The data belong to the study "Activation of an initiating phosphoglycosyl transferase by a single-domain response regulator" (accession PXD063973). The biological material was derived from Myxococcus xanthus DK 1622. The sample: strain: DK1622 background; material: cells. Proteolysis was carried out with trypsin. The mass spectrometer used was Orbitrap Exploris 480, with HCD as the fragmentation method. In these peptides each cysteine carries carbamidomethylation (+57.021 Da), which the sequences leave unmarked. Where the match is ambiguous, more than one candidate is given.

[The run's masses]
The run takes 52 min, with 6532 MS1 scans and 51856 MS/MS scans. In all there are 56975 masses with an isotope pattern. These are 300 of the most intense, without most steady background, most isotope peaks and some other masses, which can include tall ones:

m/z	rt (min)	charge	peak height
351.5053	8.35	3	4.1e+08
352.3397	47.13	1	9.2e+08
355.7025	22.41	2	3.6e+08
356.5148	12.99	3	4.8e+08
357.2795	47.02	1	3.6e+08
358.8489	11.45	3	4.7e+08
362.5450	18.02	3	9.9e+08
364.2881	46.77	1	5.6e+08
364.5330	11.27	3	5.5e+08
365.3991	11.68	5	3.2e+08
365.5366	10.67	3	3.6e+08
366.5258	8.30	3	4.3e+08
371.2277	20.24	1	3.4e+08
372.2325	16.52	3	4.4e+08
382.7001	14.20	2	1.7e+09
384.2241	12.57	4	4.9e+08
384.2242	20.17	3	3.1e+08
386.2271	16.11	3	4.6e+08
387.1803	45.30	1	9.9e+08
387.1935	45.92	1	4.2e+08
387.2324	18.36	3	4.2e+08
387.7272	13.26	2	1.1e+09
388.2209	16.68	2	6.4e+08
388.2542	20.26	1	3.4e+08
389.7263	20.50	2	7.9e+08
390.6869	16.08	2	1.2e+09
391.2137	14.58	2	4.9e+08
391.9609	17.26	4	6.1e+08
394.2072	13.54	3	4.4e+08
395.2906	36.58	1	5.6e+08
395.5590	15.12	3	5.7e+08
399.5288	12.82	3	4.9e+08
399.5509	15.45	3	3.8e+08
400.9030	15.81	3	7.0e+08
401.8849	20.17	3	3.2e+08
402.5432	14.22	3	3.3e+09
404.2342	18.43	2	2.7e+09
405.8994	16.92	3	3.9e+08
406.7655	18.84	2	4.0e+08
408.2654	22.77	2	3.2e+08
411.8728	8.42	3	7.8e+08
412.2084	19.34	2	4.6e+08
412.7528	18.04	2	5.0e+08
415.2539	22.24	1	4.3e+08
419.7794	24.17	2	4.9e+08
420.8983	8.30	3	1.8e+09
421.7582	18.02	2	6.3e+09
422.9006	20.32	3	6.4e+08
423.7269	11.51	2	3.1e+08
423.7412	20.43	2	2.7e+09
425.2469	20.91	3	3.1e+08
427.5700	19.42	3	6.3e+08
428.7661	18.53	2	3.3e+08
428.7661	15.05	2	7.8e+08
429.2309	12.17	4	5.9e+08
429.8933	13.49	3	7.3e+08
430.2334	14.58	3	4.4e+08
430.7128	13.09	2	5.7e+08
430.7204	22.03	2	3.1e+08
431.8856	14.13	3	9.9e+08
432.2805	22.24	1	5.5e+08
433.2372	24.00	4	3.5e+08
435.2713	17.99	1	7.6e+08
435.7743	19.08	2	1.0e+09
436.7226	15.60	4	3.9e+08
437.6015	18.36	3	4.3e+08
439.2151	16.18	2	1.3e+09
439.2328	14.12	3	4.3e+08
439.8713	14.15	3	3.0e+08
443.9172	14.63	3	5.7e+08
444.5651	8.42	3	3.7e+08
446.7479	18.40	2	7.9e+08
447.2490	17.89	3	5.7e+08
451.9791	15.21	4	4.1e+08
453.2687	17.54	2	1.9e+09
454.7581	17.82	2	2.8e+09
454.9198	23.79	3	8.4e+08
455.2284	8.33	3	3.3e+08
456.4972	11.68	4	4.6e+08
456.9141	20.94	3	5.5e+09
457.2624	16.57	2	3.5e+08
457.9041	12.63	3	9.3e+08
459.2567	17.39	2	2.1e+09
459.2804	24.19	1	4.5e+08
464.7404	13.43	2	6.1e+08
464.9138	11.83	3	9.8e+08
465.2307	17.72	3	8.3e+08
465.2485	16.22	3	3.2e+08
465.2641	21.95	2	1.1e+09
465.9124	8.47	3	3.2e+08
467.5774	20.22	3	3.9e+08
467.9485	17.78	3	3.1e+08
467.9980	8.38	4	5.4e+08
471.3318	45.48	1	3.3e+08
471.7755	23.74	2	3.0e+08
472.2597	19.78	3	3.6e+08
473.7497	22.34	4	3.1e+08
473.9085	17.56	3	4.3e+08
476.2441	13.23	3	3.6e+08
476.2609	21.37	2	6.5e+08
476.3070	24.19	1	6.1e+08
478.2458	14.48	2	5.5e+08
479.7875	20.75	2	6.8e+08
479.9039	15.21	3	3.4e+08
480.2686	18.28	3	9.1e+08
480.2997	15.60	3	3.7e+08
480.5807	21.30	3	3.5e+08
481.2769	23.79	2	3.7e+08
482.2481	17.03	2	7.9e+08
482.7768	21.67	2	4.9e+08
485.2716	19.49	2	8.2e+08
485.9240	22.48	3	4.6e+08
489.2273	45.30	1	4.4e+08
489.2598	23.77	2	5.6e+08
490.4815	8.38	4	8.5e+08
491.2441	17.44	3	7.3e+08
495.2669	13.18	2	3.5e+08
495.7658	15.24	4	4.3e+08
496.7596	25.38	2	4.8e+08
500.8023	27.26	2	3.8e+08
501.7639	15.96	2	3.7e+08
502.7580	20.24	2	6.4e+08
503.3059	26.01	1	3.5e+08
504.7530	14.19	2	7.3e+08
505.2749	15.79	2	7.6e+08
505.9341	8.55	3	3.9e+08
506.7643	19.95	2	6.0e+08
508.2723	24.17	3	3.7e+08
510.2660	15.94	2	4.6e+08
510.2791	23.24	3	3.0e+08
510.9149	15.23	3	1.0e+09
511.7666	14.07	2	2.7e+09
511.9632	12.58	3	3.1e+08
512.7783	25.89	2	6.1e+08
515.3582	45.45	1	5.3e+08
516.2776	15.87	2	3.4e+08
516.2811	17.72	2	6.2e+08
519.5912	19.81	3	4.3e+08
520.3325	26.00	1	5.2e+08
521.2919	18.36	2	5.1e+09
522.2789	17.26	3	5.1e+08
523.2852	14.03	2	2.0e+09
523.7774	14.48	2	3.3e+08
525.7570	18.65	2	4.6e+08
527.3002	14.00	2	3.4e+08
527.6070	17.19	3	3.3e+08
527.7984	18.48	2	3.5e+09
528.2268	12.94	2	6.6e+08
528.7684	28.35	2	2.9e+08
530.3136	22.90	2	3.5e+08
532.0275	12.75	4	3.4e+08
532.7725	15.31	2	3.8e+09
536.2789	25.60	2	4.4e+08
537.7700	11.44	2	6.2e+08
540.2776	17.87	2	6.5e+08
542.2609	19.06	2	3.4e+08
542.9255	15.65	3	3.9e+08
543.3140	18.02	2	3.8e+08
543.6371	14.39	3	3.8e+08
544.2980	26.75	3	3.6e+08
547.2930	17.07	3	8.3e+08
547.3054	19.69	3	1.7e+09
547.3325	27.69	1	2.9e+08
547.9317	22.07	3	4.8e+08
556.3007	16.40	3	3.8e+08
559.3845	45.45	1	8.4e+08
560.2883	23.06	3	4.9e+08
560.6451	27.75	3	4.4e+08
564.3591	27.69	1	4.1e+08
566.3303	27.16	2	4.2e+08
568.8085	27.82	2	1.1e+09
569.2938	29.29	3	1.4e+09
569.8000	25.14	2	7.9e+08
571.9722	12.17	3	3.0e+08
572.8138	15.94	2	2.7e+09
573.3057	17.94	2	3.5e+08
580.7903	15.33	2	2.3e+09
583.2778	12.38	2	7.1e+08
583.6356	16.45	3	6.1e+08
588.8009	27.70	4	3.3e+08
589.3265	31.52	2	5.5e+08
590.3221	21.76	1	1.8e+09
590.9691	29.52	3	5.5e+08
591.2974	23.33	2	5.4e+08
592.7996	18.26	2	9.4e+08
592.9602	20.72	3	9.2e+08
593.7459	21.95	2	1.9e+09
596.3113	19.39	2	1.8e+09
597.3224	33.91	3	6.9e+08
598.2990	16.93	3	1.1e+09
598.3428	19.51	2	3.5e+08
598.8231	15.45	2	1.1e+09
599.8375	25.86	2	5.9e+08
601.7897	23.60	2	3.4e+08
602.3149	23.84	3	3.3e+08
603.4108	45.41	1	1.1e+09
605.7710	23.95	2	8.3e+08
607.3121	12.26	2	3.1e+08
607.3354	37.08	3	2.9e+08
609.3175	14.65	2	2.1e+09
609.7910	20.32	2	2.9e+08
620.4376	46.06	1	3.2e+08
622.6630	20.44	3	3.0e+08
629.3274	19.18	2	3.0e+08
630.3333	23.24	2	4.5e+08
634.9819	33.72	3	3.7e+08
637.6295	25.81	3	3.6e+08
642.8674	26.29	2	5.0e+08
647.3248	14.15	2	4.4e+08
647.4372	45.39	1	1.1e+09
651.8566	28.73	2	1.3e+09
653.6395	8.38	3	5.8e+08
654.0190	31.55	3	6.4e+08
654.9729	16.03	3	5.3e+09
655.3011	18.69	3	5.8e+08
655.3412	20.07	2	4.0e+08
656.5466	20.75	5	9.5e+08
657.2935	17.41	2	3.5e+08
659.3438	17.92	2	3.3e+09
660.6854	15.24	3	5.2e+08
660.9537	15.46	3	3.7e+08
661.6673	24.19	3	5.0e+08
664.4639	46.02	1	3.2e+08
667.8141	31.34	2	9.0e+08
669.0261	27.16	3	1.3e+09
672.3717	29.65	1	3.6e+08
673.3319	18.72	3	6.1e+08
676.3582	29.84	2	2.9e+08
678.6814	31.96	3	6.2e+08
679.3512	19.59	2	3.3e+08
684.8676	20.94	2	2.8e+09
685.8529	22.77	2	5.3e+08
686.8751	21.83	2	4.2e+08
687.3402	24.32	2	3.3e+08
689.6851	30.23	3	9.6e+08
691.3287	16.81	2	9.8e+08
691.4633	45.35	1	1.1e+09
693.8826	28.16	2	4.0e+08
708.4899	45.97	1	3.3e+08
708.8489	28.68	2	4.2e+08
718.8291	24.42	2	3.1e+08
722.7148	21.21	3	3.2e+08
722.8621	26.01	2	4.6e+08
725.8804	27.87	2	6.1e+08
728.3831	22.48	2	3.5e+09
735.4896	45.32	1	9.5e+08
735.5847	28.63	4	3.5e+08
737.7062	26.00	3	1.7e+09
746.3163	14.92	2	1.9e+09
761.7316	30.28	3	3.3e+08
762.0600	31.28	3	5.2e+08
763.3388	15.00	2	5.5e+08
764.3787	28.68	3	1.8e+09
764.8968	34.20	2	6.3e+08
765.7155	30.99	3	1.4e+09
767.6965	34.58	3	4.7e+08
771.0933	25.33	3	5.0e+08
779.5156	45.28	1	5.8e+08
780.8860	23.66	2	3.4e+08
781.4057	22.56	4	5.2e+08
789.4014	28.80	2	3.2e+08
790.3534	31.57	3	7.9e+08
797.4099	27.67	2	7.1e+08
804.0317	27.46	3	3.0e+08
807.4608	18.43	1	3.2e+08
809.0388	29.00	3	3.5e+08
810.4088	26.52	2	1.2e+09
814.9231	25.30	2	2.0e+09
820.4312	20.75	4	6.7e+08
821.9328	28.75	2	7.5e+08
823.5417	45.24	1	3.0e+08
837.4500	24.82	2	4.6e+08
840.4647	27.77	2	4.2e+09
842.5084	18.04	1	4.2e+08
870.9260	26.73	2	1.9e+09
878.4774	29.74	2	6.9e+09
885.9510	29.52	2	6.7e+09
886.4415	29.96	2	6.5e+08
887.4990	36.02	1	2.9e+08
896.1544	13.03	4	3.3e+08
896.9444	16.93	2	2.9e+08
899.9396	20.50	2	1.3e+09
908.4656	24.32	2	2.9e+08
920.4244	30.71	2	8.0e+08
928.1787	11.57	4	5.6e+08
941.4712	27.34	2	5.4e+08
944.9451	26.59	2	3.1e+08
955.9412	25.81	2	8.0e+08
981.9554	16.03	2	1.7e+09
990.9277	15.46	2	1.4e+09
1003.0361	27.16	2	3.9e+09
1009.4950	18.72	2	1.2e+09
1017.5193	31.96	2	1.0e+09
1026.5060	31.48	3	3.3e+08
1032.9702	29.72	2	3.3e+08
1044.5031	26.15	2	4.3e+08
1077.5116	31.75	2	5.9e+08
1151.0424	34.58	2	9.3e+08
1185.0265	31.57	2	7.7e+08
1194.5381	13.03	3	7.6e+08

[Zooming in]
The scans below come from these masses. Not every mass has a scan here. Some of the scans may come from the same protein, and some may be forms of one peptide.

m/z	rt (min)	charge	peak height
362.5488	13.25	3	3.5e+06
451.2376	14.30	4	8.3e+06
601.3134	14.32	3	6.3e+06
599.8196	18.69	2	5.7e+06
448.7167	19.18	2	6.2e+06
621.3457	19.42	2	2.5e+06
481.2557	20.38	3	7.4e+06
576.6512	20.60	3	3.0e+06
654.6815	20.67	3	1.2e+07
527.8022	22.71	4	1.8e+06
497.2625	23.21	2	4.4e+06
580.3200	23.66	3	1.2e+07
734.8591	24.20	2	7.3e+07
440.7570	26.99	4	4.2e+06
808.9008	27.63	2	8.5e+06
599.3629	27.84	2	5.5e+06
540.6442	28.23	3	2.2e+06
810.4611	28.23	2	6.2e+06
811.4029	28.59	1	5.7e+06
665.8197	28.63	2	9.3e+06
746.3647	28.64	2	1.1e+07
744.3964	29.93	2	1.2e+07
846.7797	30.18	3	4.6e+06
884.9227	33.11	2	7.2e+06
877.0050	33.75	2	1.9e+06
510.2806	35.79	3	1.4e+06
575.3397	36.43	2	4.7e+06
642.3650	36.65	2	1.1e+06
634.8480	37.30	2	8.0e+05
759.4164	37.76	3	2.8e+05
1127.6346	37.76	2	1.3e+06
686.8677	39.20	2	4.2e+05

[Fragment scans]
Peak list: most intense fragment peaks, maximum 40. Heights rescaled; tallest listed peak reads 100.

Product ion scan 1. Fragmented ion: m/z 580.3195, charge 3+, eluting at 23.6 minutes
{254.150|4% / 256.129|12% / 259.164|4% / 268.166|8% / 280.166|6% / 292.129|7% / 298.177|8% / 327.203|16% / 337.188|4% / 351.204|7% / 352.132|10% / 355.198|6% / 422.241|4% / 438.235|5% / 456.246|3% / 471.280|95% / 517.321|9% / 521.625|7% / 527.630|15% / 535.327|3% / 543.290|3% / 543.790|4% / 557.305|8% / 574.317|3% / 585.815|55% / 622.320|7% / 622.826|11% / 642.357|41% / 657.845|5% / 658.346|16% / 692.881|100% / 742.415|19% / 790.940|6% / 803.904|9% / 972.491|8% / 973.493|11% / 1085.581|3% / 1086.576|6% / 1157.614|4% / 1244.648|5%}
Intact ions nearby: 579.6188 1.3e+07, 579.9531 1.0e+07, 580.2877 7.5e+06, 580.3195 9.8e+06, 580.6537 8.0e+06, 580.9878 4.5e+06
Marked peaks: 254.150 int. GPV, 256.129 b3, 259.164 y4^2, 280.166 int. PVT-H2O, 298.177 int. PVT, 327.203 a4, 337.188 b4-H2O, 355.198 b4, 438.235 b5-H2O, 456.246 b5, 471.280 y8^2, 517.321 y4, 527.630 y15^3, 557.305 y10^2, 574.317 parent-H2O^3, 585.815 y11^2, 642.357 y12^2, 692.881 y13^2, 742.415 y14^2, 790.940 y15^2
Likeliest peptide: TGPVTIGGDPLVDSVRR - 0.99
Protein: Non-ribosomal peptide synthetase (MXAN_4296, Q1D4F2)
Another precursor seems to contribute: MGYAASALGNHELAFGK, charge 3, m/z 579.62; its peaks: 351.204 y3, 352.132 b3, 422.241 y4, 535.327 y5, 972.491 y9, 1085.581 y10

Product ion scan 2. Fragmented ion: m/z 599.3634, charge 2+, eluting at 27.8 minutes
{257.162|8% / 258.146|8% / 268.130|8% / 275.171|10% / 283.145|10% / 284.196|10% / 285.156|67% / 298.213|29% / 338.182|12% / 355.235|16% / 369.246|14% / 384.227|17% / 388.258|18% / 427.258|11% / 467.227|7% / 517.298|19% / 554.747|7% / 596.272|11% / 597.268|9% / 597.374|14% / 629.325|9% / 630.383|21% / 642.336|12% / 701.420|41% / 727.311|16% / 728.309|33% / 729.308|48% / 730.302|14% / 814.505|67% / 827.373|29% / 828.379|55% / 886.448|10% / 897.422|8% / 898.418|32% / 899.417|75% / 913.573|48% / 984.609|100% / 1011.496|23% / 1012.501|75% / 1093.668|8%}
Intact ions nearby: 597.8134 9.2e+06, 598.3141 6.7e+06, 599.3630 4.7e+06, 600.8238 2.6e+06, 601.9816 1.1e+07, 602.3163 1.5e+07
Marked peaks: 257.162 a3, 258.146 y2-NH3, 268.130 b3-NH3, 275.171 y2, 284.196 int. AVL, 285.156 b3, 355.235 int. AVLA, 384.227 b4, 388.258 y3, 427.258 int. LAIE, 517.298 y4, 630.383 y5, 701.420 y6, 814.505 y7, 913.573 y8, 984.609 y9
Likeliest peptide: NVAVLAIEIQK - 0.99
Protein: Non-ribosomal peptide synthetase (MXAN_4296, Q1D4F2)
Another precursor seems to contribute: AILAVMEEYR, charge 2, m/z 597.81; its peaks: 298.213 b3, 338.182 y2, 467.227 y3, 596.272 y4, 727.311 y5

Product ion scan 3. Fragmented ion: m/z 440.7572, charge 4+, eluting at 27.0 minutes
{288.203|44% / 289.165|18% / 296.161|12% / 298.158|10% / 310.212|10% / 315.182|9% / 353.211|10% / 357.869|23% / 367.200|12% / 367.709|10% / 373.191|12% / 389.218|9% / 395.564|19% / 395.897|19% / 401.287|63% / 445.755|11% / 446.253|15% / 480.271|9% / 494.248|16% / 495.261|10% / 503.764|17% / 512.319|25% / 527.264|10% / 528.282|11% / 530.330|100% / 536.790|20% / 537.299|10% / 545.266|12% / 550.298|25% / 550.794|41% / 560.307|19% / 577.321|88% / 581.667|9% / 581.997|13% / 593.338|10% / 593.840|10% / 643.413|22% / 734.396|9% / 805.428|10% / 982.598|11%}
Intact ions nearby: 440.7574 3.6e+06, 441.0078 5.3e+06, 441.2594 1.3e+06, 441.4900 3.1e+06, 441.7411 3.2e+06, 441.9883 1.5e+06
Marked peaks: 288.203 y2, 296.161 b3-NH3, 367.200 b4-NH3, 401.287 y3, 494.248 b9-NH3^2, 495.261 b5-H2O, 512.319 y4-H2O, 530.330 y4, 550.298 b10-H2O^2, 550.794 b10-NH3^2, 643.413 y5, 982.598 y8
Likeliest peptide: QALAEHKPELLELLR - 0.90
Protein: Non-ribosomal peptide synthetase (MXAN_4296, Q1D4F2)

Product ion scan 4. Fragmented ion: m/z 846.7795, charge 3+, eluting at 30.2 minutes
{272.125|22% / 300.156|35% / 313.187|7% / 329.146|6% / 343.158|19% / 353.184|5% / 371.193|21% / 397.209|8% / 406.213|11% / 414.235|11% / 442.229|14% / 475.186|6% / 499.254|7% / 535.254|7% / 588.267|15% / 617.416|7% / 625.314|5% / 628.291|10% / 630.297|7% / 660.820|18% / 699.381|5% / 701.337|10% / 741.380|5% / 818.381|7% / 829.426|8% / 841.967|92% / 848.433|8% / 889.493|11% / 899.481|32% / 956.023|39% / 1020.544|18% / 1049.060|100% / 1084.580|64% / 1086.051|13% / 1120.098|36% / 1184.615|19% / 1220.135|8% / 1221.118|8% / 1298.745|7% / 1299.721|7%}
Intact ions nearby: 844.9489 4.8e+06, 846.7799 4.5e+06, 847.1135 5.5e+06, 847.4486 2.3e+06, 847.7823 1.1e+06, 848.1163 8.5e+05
Marked peaks: 272.125 int. AEA, 300.156 b3, 313.187 int. AGAL, 329.146 int. EAAG, 353.184 b4-H2O, 371.193 b4, 414.235 a5, 442.229 b5, 499.254 b6, 628.291 b7, 660.820 b13-NH3^2, 741.380 b8, 841.967 y17^2, 889.493 y9, 899.481 y18^2, 956.023 y19^2, 1020.544 y20^2, 1049.060 y21^2, 1084.580 y22^2, 1120.098 y23^2, 1184.615 y24^2, 1220.135 y25^2, 1298.745 y14
Likeliest peptide: VAEAAGELDPMRPAGALGSEGLSLVK - 0.90
Protein: DNA/RNA non-specific endonuclease (MXAN_5693, Q1D0J2)

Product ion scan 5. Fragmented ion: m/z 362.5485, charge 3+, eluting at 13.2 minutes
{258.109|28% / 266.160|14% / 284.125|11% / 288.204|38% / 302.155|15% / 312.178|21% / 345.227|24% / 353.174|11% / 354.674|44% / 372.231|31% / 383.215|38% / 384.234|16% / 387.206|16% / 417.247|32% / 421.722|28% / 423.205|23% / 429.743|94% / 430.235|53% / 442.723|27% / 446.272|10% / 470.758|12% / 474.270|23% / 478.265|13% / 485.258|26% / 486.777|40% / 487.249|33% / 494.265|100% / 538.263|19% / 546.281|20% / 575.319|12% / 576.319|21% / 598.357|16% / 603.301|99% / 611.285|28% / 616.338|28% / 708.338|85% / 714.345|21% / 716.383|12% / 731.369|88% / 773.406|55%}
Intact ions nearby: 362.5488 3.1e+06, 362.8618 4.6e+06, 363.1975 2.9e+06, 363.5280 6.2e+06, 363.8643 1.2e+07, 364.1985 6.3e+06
Marked peaks: 288.204 y2, 417.247 y3, 421.722 y7-NH3^2, 430.235 y7^2, 478.265 y8-NH3^2, 486.777 y8^2, 616.338 y5, 714.345 y6-NH3, 731.369 y6
Likeliest peptide: LLKDAQELR - 0.99
Protein: Xaa-Pro aminopeptidase (pepP, Q1DAR8)

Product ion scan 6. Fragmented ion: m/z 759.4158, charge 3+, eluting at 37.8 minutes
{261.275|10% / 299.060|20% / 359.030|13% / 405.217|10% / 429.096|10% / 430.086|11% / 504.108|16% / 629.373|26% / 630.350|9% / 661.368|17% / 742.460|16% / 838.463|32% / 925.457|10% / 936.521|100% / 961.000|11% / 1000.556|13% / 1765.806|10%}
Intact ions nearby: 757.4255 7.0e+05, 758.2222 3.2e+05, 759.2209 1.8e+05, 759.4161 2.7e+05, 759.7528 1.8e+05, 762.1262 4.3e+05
Marked peaks: 405.217 b3, 629.373 y7, 742.460 y8, 838.463 y17^2, 936.521 y19^2, 1000.556 y20^2
Likeliest peptide: YLQPVPVGVPGELYIGGVGLAR plus a sodium ion in place of a proton (+21.982 Da), site not determined - 0.40
Protein: Non-ribosomal peptide synthetase (MXAN_4296, Q1D4F2), if the peptide is right

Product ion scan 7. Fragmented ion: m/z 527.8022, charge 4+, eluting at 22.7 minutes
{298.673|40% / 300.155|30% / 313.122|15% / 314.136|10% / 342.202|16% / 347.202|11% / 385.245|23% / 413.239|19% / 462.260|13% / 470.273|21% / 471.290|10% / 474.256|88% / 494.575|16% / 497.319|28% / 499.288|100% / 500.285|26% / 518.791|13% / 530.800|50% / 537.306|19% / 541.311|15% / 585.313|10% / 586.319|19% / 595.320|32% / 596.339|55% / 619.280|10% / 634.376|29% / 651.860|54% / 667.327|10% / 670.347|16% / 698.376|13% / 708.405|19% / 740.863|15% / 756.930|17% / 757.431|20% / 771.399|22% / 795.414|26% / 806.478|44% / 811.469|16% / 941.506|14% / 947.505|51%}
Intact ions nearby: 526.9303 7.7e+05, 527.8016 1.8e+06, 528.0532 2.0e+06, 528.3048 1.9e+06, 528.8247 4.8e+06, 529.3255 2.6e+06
Marked peaks: 298.673 b6^2, 300.155 int. LEG, 314.136 int. PTD, 347.202 b7^2, 471.290 a5, 474.256 y8^2, 497.319 y4, 499.288 b5, 530.800 y9^2, 537.306 y14^3, 586.319 y10-H2O^2, 595.320 y10^2, 596.339 b6, 634.376 y5, 651.860 y11^2, 708.405 y12^2, 756.930 y13^2, 757.431 y13^2 iso1, 806.478 b8, 947.505 y8
Likeliest peptide: KLEGAPPLLELPTDHPRPK - 0.99
Protein: Non-ribosomal peptide synthetase (MXAN_4296, Q1D4F2)

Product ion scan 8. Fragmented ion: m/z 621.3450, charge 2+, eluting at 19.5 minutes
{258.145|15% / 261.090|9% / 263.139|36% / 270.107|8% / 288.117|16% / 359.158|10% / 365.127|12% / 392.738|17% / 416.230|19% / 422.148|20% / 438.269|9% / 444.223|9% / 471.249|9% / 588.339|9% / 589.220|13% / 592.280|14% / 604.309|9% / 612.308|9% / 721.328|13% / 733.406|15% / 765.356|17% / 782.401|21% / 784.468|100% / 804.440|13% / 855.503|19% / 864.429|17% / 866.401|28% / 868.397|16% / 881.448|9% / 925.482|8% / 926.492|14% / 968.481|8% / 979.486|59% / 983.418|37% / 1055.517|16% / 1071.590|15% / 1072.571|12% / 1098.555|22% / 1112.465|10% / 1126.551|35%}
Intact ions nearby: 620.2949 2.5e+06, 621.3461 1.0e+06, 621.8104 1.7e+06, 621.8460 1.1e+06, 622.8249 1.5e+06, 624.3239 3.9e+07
Marked peaks: 258.145 b3, 270.107 int. ASE-H2O, 288.117 int. ASE, 359.158 int. ASEA, 392.738 y8^2, 588.339 y6, 784.468 y8, 855.503 y9, 1071.590 y11
Likeliest peptide: VASEAPVASALAR - 0.80
Protein: Non-ribosomal peptide synthetase (MXAN_4296, Q1D4F2), if the peptide is right

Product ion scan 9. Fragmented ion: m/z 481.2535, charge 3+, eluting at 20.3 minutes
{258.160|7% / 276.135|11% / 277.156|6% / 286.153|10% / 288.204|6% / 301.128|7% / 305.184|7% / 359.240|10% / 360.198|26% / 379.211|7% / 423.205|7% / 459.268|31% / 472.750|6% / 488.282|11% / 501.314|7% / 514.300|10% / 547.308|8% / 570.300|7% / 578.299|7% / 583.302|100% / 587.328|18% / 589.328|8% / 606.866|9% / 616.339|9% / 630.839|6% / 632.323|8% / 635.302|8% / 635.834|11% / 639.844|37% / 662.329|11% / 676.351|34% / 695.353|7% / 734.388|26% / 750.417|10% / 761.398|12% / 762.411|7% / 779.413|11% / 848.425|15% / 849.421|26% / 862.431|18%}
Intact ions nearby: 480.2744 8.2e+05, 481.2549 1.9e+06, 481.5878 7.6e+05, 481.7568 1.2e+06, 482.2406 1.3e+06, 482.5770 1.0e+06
Marked peaks: 277.156 b2, 583.302 y10^2, 630.839 y11-H2O^2, 639.844 y11^2, 750.417 y6
Likeliest peptide: YLSDGRIEYLGR - 0.90
Protein: Non-ribosomal peptide synthetase (MXAN_4296, Q1D4F2)

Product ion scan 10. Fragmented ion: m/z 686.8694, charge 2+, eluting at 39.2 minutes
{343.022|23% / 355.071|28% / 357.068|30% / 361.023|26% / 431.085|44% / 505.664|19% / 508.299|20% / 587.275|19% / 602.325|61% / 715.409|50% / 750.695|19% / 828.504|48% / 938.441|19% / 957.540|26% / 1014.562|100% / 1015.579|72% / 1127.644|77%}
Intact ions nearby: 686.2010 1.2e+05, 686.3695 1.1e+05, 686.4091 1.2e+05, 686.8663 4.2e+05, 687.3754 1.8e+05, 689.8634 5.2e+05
Marked peaks: 602.325 y5, 715.409 y6, 828.504 y7, 957.540 y8, 1014.562 y9, 1127.644 y10
Likeliest peptide: MNLGELLAELNR - 0.99
Protein: Non-ribosomal peptide synthetase (MXAN_4296, Q1D4F2)

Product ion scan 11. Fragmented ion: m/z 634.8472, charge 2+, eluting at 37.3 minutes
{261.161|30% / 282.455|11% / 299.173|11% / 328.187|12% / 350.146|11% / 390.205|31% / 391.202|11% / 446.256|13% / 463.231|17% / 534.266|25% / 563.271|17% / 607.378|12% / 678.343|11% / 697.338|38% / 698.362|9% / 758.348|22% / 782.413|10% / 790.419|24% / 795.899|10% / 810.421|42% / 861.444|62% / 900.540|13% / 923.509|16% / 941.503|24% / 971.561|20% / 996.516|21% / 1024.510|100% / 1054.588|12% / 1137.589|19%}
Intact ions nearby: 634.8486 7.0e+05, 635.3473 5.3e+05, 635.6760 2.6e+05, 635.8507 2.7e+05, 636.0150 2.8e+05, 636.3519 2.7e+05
Marked peaks: 328.187 b3, 350.146 int. PDH, 463.231 int. LPDH, 534.266 int. PDHLA, 790.419 b7, 861.444 b8, 923.509 y8-H2O, 941.503 y8, 996.516 a9, 1024.510 b9, 1054.588 y9, 1137.589 b10
Likeliest peptide: DVLPDHLAYIL - 0.99
Protein: Non-ribosomal peptide synthetase (MXAN_4296, Q1D4F2)

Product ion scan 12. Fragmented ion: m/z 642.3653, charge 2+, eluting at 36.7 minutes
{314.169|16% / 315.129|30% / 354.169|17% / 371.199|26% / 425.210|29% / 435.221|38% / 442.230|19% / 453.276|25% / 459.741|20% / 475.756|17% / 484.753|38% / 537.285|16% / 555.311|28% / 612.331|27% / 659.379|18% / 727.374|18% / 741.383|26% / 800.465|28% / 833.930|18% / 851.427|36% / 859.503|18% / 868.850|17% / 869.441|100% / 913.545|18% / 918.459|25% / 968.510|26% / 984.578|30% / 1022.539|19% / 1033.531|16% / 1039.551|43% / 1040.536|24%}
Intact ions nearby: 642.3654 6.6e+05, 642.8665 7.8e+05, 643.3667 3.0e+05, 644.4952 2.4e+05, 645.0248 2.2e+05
Marked peaks: 354.169 b3-NH3, 371.199 b3, 425.210 b4-NH3, 442.230 b4, 555.311 b5, 612.331 b6, 741.383 b7, 851.427 b8-H2O, 869.441 b8, 913.545 y9, 968.510 b9, 1022.539 b10-NH3, 1039.551 b10
Likeliest peptide: QLEALGEQVALL - 0.99
Protein: Non-ribosomal peptide synthetase (MXAN_4296, Q1D4F2)

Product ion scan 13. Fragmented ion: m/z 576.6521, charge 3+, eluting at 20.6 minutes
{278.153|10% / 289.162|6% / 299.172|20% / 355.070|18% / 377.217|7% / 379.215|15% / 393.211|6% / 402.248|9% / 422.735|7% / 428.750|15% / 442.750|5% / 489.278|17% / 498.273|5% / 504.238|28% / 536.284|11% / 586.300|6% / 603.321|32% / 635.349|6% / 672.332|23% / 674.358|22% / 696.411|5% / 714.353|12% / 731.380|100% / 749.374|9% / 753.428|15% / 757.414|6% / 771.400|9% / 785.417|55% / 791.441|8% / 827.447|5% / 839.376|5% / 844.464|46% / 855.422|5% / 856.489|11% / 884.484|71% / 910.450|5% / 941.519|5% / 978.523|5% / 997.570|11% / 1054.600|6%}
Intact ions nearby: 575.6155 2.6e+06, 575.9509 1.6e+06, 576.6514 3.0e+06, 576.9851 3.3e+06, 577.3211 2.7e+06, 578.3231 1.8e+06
Marked peaks: 289.162 y2, 393.211 b7^2, 402.248 y3, 422.735 y8^2, 442.750 b8^2, 489.278 y4, 586.300 y5-NH3, 603.321 y5, 672.332 b6, 674.358 y6, 714.353 y7-NH3, 731.380 y7, 757.414 y14^2, 785.417 b7, 844.464 y8, 856.489 a8, 884.484 b8, 997.570 b9
Likeliest peptide: LTGREDLVLGANSINR - 0.99
Protein: Non-ribosomal peptide synthetase (MXAN_4296, Q1D4F2)

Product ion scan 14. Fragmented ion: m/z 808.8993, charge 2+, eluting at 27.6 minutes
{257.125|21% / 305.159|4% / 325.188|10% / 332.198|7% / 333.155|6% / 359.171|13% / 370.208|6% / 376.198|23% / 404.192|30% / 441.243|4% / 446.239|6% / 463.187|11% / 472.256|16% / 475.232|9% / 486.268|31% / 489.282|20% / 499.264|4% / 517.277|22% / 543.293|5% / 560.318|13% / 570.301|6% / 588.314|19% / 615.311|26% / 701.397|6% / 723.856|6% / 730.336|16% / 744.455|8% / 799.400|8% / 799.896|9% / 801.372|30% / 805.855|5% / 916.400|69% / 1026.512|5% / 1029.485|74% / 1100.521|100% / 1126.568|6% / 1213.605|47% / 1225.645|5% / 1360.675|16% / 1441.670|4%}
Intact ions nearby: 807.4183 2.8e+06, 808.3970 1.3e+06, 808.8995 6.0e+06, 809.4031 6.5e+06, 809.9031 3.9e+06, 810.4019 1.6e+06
Marked peaks: 257.125 b4, 332.198 int. AFL, 333.155 int. GGAF, 376.198 a5, 404.192 b5, 486.268 y4, 489.282 a6, 499.264 b6-H2O, 517.277 b6, 560.318 a7, 570.301 b7-H2O, 588.314 b7, 615.311 y5, 701.397 b8, 730.336 y6, 799.896 parent-H2O^2, 801.372 y7, 916.400 y8, 1029.485 y9, 1100.521 y10, 1213.605 y11, 1360.675 y12
Likeliest peptide: AGGAFLALDADEPVDR - 0.99
Protein: Non-ribosomal peptide synthetase (MXAN_4296, Q1D4F2)

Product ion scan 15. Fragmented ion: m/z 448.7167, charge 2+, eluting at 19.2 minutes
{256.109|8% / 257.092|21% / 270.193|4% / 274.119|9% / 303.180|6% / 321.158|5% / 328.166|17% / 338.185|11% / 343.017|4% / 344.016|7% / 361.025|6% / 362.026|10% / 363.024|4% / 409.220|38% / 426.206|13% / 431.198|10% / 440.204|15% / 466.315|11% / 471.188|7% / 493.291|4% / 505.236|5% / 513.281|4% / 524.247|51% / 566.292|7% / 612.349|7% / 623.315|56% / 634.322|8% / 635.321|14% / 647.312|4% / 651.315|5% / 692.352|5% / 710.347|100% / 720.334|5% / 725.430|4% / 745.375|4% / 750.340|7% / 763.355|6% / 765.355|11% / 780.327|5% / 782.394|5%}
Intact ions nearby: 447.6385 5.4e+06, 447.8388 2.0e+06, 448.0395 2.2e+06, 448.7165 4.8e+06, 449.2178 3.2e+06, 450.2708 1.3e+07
Marked peaks: 256.109 b2-H2O, 274.119 b2, 321.158 y2-NH3, 338.185 y2, 409.220 y3, 440.204 parent-NH3^2, 524.247 y4, 623.315 y5, 710.347 y6
Likeliest peptide: WSVDAYR - 0.99
Protein: Non-ribosomal peptide synthetase (MXAN_4296, Q1D4F2)
Another precursor seems to contribute: RGEIGVILSDQR, charge 3, m/z 448.25; its peaks: 303.180 y2, 505.236 y4, 513.281 b5, 612.349 b6, 725.430 b7

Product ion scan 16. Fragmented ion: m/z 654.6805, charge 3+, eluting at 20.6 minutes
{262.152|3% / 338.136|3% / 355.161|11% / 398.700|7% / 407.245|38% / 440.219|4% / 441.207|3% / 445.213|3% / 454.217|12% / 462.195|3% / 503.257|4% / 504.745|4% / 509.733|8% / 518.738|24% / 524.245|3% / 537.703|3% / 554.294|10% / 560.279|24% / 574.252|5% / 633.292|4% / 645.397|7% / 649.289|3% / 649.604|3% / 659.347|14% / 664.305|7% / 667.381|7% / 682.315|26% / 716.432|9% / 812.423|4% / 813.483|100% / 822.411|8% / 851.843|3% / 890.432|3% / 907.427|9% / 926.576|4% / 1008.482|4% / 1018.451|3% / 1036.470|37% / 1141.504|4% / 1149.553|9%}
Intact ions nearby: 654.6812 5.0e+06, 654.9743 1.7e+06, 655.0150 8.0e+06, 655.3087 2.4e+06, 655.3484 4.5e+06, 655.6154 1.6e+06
Marked peaks: 355.161 int. PQE, 407.245 y8^2, 441.207 int. PAGSQ, 445.213 b9-H2O^2, 454.217 b9^2, 509.733 b10-H2O^2, 518.738 b10^2, 524.245 b5, 554.294 int. PAGSQL, 645.397 y6, 664.305 b7-H2O, 682.315 b7, 716.432 y7, 813.483 y8, 907.427 b9, 926.576 y9, 1018.451 b10-H2O, 1036.470 b10, 1149.553 b11
Likeliest peptide: LSAHDGTPQEIPAGSQLIK - 0.90
Protein: Non-ribosomal peptide synthetase (MXAN_4296, Q1D4F2)
Another precursor seems to contribute: NAHSATTWSGQYVGGAEAR, charge 3, m/z 654.97; its peaks: 503.257 y5, 560.279 y6, 659.347 y7, 822.411 y8, 1141.504 b11

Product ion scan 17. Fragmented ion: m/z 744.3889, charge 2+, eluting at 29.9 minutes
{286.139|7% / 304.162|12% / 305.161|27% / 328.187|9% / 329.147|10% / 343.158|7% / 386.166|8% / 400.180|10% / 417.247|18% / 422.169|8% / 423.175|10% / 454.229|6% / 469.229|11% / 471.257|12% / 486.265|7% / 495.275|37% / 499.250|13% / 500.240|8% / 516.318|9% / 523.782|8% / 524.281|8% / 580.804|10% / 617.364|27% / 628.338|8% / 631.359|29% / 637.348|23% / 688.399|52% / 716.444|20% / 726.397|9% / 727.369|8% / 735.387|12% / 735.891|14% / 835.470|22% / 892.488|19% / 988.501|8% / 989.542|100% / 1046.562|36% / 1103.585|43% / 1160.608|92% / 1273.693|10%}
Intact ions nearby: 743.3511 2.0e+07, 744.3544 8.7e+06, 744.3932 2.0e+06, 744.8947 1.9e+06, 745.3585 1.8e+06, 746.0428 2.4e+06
Marked peaks: 286.139 int. DLG, 304.162 y2, 328.187 b3, 417.247 y3, 471.257 a6, 486.265 y9-H2O^2, 495.275 y9^2, 499.250 b6, 516.318 y4, 523.782 y10^2, 524.281 y10^2 iso1, 580.804 y12^2, 617.364 y5, 628.338 y13-H2O^2, 637.348 y13^2, 688.399 y6, 735.387 parent-H2O^2, 735.891 parent-NH3^2, 835.470 y7, 892.488 y8, 989.542 y9, 1046.562 y10, 1103.585 y11, 1160.608 y12, 1273.693 y13
Likeliest peptide: VDLGGGPGFATVLER - 0.90
Protein: Non-ribosomal peptide synthetase (MXAN_4296, Q1D4F2)

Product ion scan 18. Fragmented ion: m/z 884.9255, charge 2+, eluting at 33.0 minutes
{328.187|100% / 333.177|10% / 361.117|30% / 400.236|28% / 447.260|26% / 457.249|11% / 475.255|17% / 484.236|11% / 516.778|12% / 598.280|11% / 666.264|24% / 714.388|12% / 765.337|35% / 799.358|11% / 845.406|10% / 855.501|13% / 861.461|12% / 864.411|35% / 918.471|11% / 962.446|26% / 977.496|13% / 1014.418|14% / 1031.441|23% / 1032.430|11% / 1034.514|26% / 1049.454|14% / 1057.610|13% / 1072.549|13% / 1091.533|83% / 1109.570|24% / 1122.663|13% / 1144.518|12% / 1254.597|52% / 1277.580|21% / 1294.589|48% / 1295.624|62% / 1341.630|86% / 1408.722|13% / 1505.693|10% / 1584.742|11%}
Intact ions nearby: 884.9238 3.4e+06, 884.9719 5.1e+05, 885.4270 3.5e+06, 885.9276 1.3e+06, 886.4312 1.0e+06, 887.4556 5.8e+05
Marked peaks: 666.264 y5, 765.337 y6, 864.411 y7, 977.496 y8, 1034.514 y9, 1091.533 y10, 1254.597 y11, 1341.630 y12, 1505.693 b14-H2O, 1584.742 y14
Likeliest peptide: IAGWSYGGLVVCEMAR - 0.99
Protein: Non-ribosomal peptide synthetase (MXAN_4296, Q1D4F2)

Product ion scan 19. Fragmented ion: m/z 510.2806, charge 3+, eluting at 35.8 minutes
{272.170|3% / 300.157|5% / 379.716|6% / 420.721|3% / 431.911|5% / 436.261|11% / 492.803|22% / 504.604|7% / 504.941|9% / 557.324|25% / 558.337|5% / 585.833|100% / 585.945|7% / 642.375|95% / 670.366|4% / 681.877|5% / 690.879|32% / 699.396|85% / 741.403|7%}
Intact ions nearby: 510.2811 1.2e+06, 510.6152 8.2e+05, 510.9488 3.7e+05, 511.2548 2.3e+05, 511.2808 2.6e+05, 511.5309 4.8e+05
Marked peaks: 300.157 int. LGE, 379.716 y6^2, 436.261 y7^2, 492.803 y8^2, 504.604 parent-NH3^3, 504.941 parent-NH3^3 iso1, 557.324 y9^2, 585.833 y10^2, 642.375 y11^2, 670.366 y5-NH3, 690.879 y12-NH3^2, 699.396 y12^2, 741.403 y6-NH3
Likeliest peptide: MNLGELLAELNRR - 0.99
Protein: Non-ribosomal peptide synthetase (MXAN_4296, Q1D4F2)

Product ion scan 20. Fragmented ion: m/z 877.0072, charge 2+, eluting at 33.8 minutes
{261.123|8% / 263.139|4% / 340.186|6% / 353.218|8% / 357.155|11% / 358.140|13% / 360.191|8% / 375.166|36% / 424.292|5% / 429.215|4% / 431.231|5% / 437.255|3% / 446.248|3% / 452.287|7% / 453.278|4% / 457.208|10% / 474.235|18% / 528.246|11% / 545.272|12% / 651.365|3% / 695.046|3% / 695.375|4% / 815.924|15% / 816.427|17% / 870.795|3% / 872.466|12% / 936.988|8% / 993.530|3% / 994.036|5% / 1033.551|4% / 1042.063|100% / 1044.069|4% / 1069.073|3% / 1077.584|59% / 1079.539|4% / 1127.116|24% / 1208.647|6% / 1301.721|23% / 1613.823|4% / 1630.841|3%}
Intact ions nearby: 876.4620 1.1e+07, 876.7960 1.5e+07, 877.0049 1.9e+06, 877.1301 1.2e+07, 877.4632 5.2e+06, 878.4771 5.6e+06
Marked peaks: 353.218 b4, 424.292 a5, 452.287 b5, 651.365 y13^2, 993.530 b10-H2O, 1301.721 y13
Likeliest peptide: VPVGVPGELYIGGVGLAR - 0.25
Protein: Non-ribosomal peptide synthetase (MXAN_4296, Q1D4F2), if the peptide is right

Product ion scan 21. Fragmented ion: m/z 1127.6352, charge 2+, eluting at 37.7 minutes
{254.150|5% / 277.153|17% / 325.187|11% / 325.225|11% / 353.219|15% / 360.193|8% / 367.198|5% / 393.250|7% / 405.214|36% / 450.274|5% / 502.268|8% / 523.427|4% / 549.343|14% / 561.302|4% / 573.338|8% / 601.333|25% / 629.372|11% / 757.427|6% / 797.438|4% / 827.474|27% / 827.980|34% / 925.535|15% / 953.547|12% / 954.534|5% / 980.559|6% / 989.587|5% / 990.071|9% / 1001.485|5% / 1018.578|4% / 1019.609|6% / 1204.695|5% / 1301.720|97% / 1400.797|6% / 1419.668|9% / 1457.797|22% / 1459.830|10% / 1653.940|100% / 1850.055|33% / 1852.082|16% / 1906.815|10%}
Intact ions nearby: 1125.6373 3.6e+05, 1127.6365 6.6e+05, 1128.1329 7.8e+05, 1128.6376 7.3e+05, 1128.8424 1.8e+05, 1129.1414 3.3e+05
Marked peaks: 254.150 int. PVG, 277.153 b2, 325.187 int. QPV, 353.219 int. VPVG, 393.250 int. PVPV, 405.214 b3, 450.274 int. PVPVG, 502.268 b4, 549.343 int. PVPVGV, 573.338 a5, 601.333 b5, 629.372 y7, 827.474 y17^2, 827.980 y17^2 iso1, 925.535 y19^2, 953.547 b9, 980.559 y20-H2O^2, 1301.720 y13, 1400.797 y14, 1457.797 y15, 1653.940 y17, 1850.055 y19
Likeliest peptide: YLQPVPVGVPGELYIGGVGLAR - 0.90
Protein: Non-ribosomal peptide synthetase (MXAN_4296, Q1D4F2)

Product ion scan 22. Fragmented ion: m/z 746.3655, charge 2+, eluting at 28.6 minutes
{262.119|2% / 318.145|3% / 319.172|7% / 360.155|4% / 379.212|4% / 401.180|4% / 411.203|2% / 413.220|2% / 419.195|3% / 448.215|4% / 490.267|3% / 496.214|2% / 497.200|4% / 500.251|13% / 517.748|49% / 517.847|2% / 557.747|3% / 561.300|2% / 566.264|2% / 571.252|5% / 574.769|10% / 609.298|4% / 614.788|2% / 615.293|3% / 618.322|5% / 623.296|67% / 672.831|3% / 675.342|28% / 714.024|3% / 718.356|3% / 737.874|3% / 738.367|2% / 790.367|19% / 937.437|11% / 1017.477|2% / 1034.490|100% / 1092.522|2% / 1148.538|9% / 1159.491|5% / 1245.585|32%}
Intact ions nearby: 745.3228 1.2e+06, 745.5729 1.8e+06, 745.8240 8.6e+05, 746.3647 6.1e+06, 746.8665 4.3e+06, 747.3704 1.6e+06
Marked peaks: 319.172 y3, 360.155 int. PFD, 448.215 y4, 517.748 y10^2, 561.300 y5, 571.252 int. PNPFD, 574.769 y11^2, 614.788 y12-NH3^2, 615.293 y12-NH3^2 iso1, 618.322 y6, 623.296 y12^2, 672.831 y13^2, 675.342 y7, 790.367 y8, 937.437 y9, 1034.490 y10, 1148.538 y11, 1245.585 y12
Likeliest peptide: FVPNPFDGGLEGSR - 0.99
Protein: Non-ribosomal peptide synthetase (MXAN_4296, Q1D4F2)

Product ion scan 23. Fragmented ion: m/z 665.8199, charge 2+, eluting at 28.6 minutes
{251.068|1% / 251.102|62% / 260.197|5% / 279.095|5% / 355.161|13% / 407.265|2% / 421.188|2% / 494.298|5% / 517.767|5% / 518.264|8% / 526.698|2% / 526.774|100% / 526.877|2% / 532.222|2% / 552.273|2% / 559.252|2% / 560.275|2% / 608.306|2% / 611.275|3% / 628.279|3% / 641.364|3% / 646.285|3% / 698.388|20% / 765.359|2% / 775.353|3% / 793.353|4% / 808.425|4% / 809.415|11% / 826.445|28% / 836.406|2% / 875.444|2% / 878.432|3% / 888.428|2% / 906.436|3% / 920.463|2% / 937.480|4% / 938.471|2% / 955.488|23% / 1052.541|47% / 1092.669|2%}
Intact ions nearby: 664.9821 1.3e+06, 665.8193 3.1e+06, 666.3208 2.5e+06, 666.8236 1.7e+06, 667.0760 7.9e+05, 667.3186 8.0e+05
Marked peaks: 251.102 a2, 260.197 y2, 279.095 b2, 355.161 int. PEQ, 407.265 y3, 494.298 y4, 517.767 y9-H2O^2, 518.264 y9-NH3^2, 526.774 y9^2, 559.252 int. PEQGF, 608.306 y10^2, 641.364 y5, 646.285 int. PEQGFS, 698.388 y6, 809.415 y7-NH3, 826.445 y7, 937.480 y8-H2O, 955.488 y8, 1052.541 y9
Likeliest peptide: DYPEQGFSFIK - 0.99
Protein: Non-ribosomal peptide synthetase (MXAN_4296, Q1D4F2)

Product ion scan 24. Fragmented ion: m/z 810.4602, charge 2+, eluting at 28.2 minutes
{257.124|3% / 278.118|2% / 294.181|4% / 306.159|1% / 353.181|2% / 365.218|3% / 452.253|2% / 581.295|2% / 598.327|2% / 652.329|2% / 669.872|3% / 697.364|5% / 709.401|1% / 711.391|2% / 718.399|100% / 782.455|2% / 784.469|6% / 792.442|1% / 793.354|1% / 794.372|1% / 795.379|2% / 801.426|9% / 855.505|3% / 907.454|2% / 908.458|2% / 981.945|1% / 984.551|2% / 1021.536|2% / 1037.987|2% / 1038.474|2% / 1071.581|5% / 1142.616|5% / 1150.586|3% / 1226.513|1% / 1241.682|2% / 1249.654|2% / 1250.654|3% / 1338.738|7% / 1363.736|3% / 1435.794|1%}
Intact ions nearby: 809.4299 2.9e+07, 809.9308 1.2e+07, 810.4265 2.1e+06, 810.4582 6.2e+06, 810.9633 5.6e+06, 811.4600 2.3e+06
Marked peaks: 294.181 int. PPV, 365.218 int. PPVA, 452.253 int. PPVAS, 581.295 int. PPVASE, 669.872 y14^2, 709.401 y15-H2O^2, 718.399 y15^2, 784.469 y8, 855.505 y9, 984.551 y10, 1071.581 y11, 1142.616 y12, 1241.682 y13, 1338.738 y14, 1435.794 y15
Likeliest peptide: ALPPVASEAPVASALAR - 0.99
Protein: Non-ribosomal peptide synthetase (MXAN_4296, Q1D4F2)

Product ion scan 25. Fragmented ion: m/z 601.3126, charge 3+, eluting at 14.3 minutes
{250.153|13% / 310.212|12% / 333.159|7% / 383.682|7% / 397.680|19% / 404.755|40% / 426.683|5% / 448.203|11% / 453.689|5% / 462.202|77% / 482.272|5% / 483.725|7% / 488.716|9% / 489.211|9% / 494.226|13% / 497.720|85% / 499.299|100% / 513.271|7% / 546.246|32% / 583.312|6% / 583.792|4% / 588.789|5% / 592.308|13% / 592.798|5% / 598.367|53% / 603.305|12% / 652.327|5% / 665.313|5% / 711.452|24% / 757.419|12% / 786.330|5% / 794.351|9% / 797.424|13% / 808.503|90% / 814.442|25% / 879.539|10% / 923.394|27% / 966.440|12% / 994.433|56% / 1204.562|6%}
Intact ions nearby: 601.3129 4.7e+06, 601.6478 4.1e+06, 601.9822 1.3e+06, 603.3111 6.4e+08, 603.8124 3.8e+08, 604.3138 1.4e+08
Marked peaks: 250.153 y4^2, 310.212 int. PIV, 333.159 b6^2, 397.680 b7^2, 404.755 y7^2, 453.689 b8-NH3^2, 462.202 b8^2, 482.272 y4-NH3, 488.716 b9-H2O^2, 489.211 b9-NH3^2, 497.720 b9^2, 499.299 y4, 546.246 b10^2, 598.367 y5, 652.327 b12^2, 665.313 b6, 711.452 y6, 794.351 b7, 797.424 y14^2, 808.503 y7, 879.539 y8, 923.394 b8, 966.440 a9, 994.433 b9, 1204.562 b11
Likeliest peptide: AHDRGQEEAPIVPVQR - 0.99
Protein: Non-ribosomal peptide synthetase (MXAN_4296, Q1D4F2)

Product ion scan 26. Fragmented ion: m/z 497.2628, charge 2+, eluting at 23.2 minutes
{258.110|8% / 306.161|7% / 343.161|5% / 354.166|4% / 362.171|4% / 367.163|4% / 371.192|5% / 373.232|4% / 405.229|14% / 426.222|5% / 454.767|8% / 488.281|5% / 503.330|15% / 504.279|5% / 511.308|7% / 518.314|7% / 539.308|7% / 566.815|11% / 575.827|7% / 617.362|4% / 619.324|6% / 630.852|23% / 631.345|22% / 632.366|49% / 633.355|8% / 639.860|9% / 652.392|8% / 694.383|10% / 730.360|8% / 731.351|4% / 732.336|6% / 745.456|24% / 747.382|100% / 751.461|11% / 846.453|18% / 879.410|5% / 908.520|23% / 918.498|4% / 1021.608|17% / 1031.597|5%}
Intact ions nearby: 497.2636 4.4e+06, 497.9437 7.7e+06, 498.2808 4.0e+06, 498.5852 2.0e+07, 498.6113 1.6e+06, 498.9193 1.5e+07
Marked peaks: 306.161 y2, 343.161 int. DNL, 362.171 b3, 405.229 y3, 518.314 y4, 730.360 y6-NH3, 747.382 y6, 846.453 y7
Likeliest peptide: FVDNLVMR - 0.99
Protein: Non-ribosomal peptide synthetase (MXAN_4296, Q1D4F2)

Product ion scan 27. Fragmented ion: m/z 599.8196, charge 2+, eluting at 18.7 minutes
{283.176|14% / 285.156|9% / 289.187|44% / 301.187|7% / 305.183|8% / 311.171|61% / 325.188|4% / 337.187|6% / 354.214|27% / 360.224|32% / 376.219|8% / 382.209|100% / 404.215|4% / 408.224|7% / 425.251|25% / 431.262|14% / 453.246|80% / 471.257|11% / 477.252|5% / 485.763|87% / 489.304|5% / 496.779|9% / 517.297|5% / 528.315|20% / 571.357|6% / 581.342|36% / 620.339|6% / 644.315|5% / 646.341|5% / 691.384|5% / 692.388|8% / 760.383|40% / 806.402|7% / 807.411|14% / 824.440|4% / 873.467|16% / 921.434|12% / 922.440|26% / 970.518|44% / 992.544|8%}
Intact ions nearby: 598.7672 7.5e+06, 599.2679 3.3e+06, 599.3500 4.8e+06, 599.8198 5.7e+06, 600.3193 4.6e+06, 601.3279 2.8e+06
Marked peaks: 325.188 int. PIN, 404.215 y3, 477.252 y8-NH3^2, 485.763 y8^2, 517.297 y4, 646.341 y5, 760.383 y6, 873.467 y7, 970.518 y8
Likeliest peptide: EVPINELQEK - 0.99
Protein: DNA/RNA non-specific endonuclease (MXAN_5693, Q1D0J2)
Another precursor seems to contribute: SGMDDAMLASAK, charge 2, m/z 598.77; its peaks: 305.183 y3, 376.219 y4, 489.304 y5, 620.339 y6, 691.384 y7, 806.402 y8, 921.434 y9

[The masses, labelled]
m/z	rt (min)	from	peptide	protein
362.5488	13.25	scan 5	LLKDAQELR	pepP
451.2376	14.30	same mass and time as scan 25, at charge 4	AHDRGQEEAPIVPVQR	Non-ribosomal peptide synthetase (Q1D4F2)
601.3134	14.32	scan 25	AHDRGQEEAPIVPVQR	Non-ribosomal peptide synthetase (Q1D4F2)
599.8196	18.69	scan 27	EVPINELQEK	DNA/RNA non-specific endonuclease (Q1D0J2)
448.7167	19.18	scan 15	WSVDAYR	Non-ribosomal peptide synthetase (Q1D4F2)
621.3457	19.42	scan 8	VASEAPVASALAR (uncertain)	Non-ribosomal peptide synthetase (Q1D4F2), if the peptide is right
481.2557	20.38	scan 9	YLSDGRIEYLGR	Non-ribosomal peptide synthetase (Q1D4F2)
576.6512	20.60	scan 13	LTGREDLVLGANSINR	Non-ribosomal peptide synthetase (Q1D4F2)
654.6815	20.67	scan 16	LSAHDGTPQEIPAGSQLIK	Non-ribosomal peptide synthetase (Q1D4F2)
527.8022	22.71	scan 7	KLEGAPPLLELPTDHPRPK	Non-ribosomal peptide synthetase (Q1D4F2)
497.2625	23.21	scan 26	FVDNLVMR	Non-ribosomal peptide synthetase (Q1D4F2)
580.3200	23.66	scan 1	TGPVTIGGDPLVDSVRR	Non-ribosomal peptide synthetase (Q1D4F2)
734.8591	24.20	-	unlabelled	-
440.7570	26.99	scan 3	QALAEHKPELLELLR	Non-ribosomal peptide synthetase (Q1D4F2)
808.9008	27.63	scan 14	AGGAFLALDADEPVDR	Non-ribosomal peptide synthetase (Q1D4F2)
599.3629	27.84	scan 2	NVAVLAIEIQK	Non-ribosomal peptide synthetase (Q1D4F2)
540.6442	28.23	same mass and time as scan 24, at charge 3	ALPPVASEAPVASALAR	Non-ribosomal peptide synthetase (Q1D4F2)
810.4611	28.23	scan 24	ALPPVASEAPVASALAR	Non-ribosomal peptide synthetase (Q1D4F2)
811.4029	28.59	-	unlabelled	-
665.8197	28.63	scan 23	DYPEQGFSFIK	Non-ribosomal peptide synthetase (Q1D4F2)
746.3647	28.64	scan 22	FVPNPFDGGLEGSR	Non-ribosomal peptide synthetase (Q1D4F2)
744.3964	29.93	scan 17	VDLGGGPGFATVLER	Non-ribosomal peptide synthetase (Q1D4F2)
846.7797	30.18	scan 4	VAEAAGELDPMRPAGALGSEGLSLVK	DNA/RNA non-specific endonuclease (Q1D0J2)
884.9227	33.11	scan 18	IAGWSYGGLVVCEMAR	Non-ribosomal peptide synthetase (Q1D4F2)
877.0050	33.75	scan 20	VPVGVPGELYIGGVGLAR (only a guess)	Non-ribosomal peptide synthetase (Q1D4F2), if the peptide is right
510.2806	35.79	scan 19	MNLGELLAELNRR	Non-ribosomal peptide synthetase (Q1D4F2)
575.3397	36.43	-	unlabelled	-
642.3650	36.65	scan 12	QLEALGEQVALL	Non-ribosomal peptide synthetase (Q1D4F2)
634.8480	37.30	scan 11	DVLPDHLAYIL	Non-ribosomal peptide synthetase (Q1D4F2)
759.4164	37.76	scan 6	YLQPVPVGVPGELYIGGVGLAR plus a sodium ion in place of a proton (+21.982 Da), site not determined (only a guess)	Non-ribosomal peptide synthetase (Q1D4F2), if the peptide is right
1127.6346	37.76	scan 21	YLQPVPVGVPGELYIGGVGLAR	Non-ribosomal peptide synthetase (Q1D4F2)
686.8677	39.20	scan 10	MNLGELLAELNR	Non-ribosomal peptide synthetase (Q1D4F2)

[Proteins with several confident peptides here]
- Scans 1, 2, 3, 7, 9, 10, 11, 12, 13, 14, 15, 16, 17, 18, 19, 21, 22, 23, 24, 25 and 26: 21 peptides of Non-ribosomal peptide synthetase (MXAN_4296, Q1D4F2). These scans cover residues 1-13, 39-69, 268-286, 333-348, 360-382, 603-618, 670-680, 705-711, 759-769, 864-885, 898-911, 921-932, 1029-1045, 1214-1241, 1252-1270, 1352-1368 and 1392-1402 of its 1435 residues. Scans 6, 8 and 20 may belong here too.
- Scans 4 and 27: 2 peptides of DNA/RNA non-specific endonuclease (MXAN_5693, Q1D0J2). These scans cover residues 65-74 and 209-234 of its 483 residues.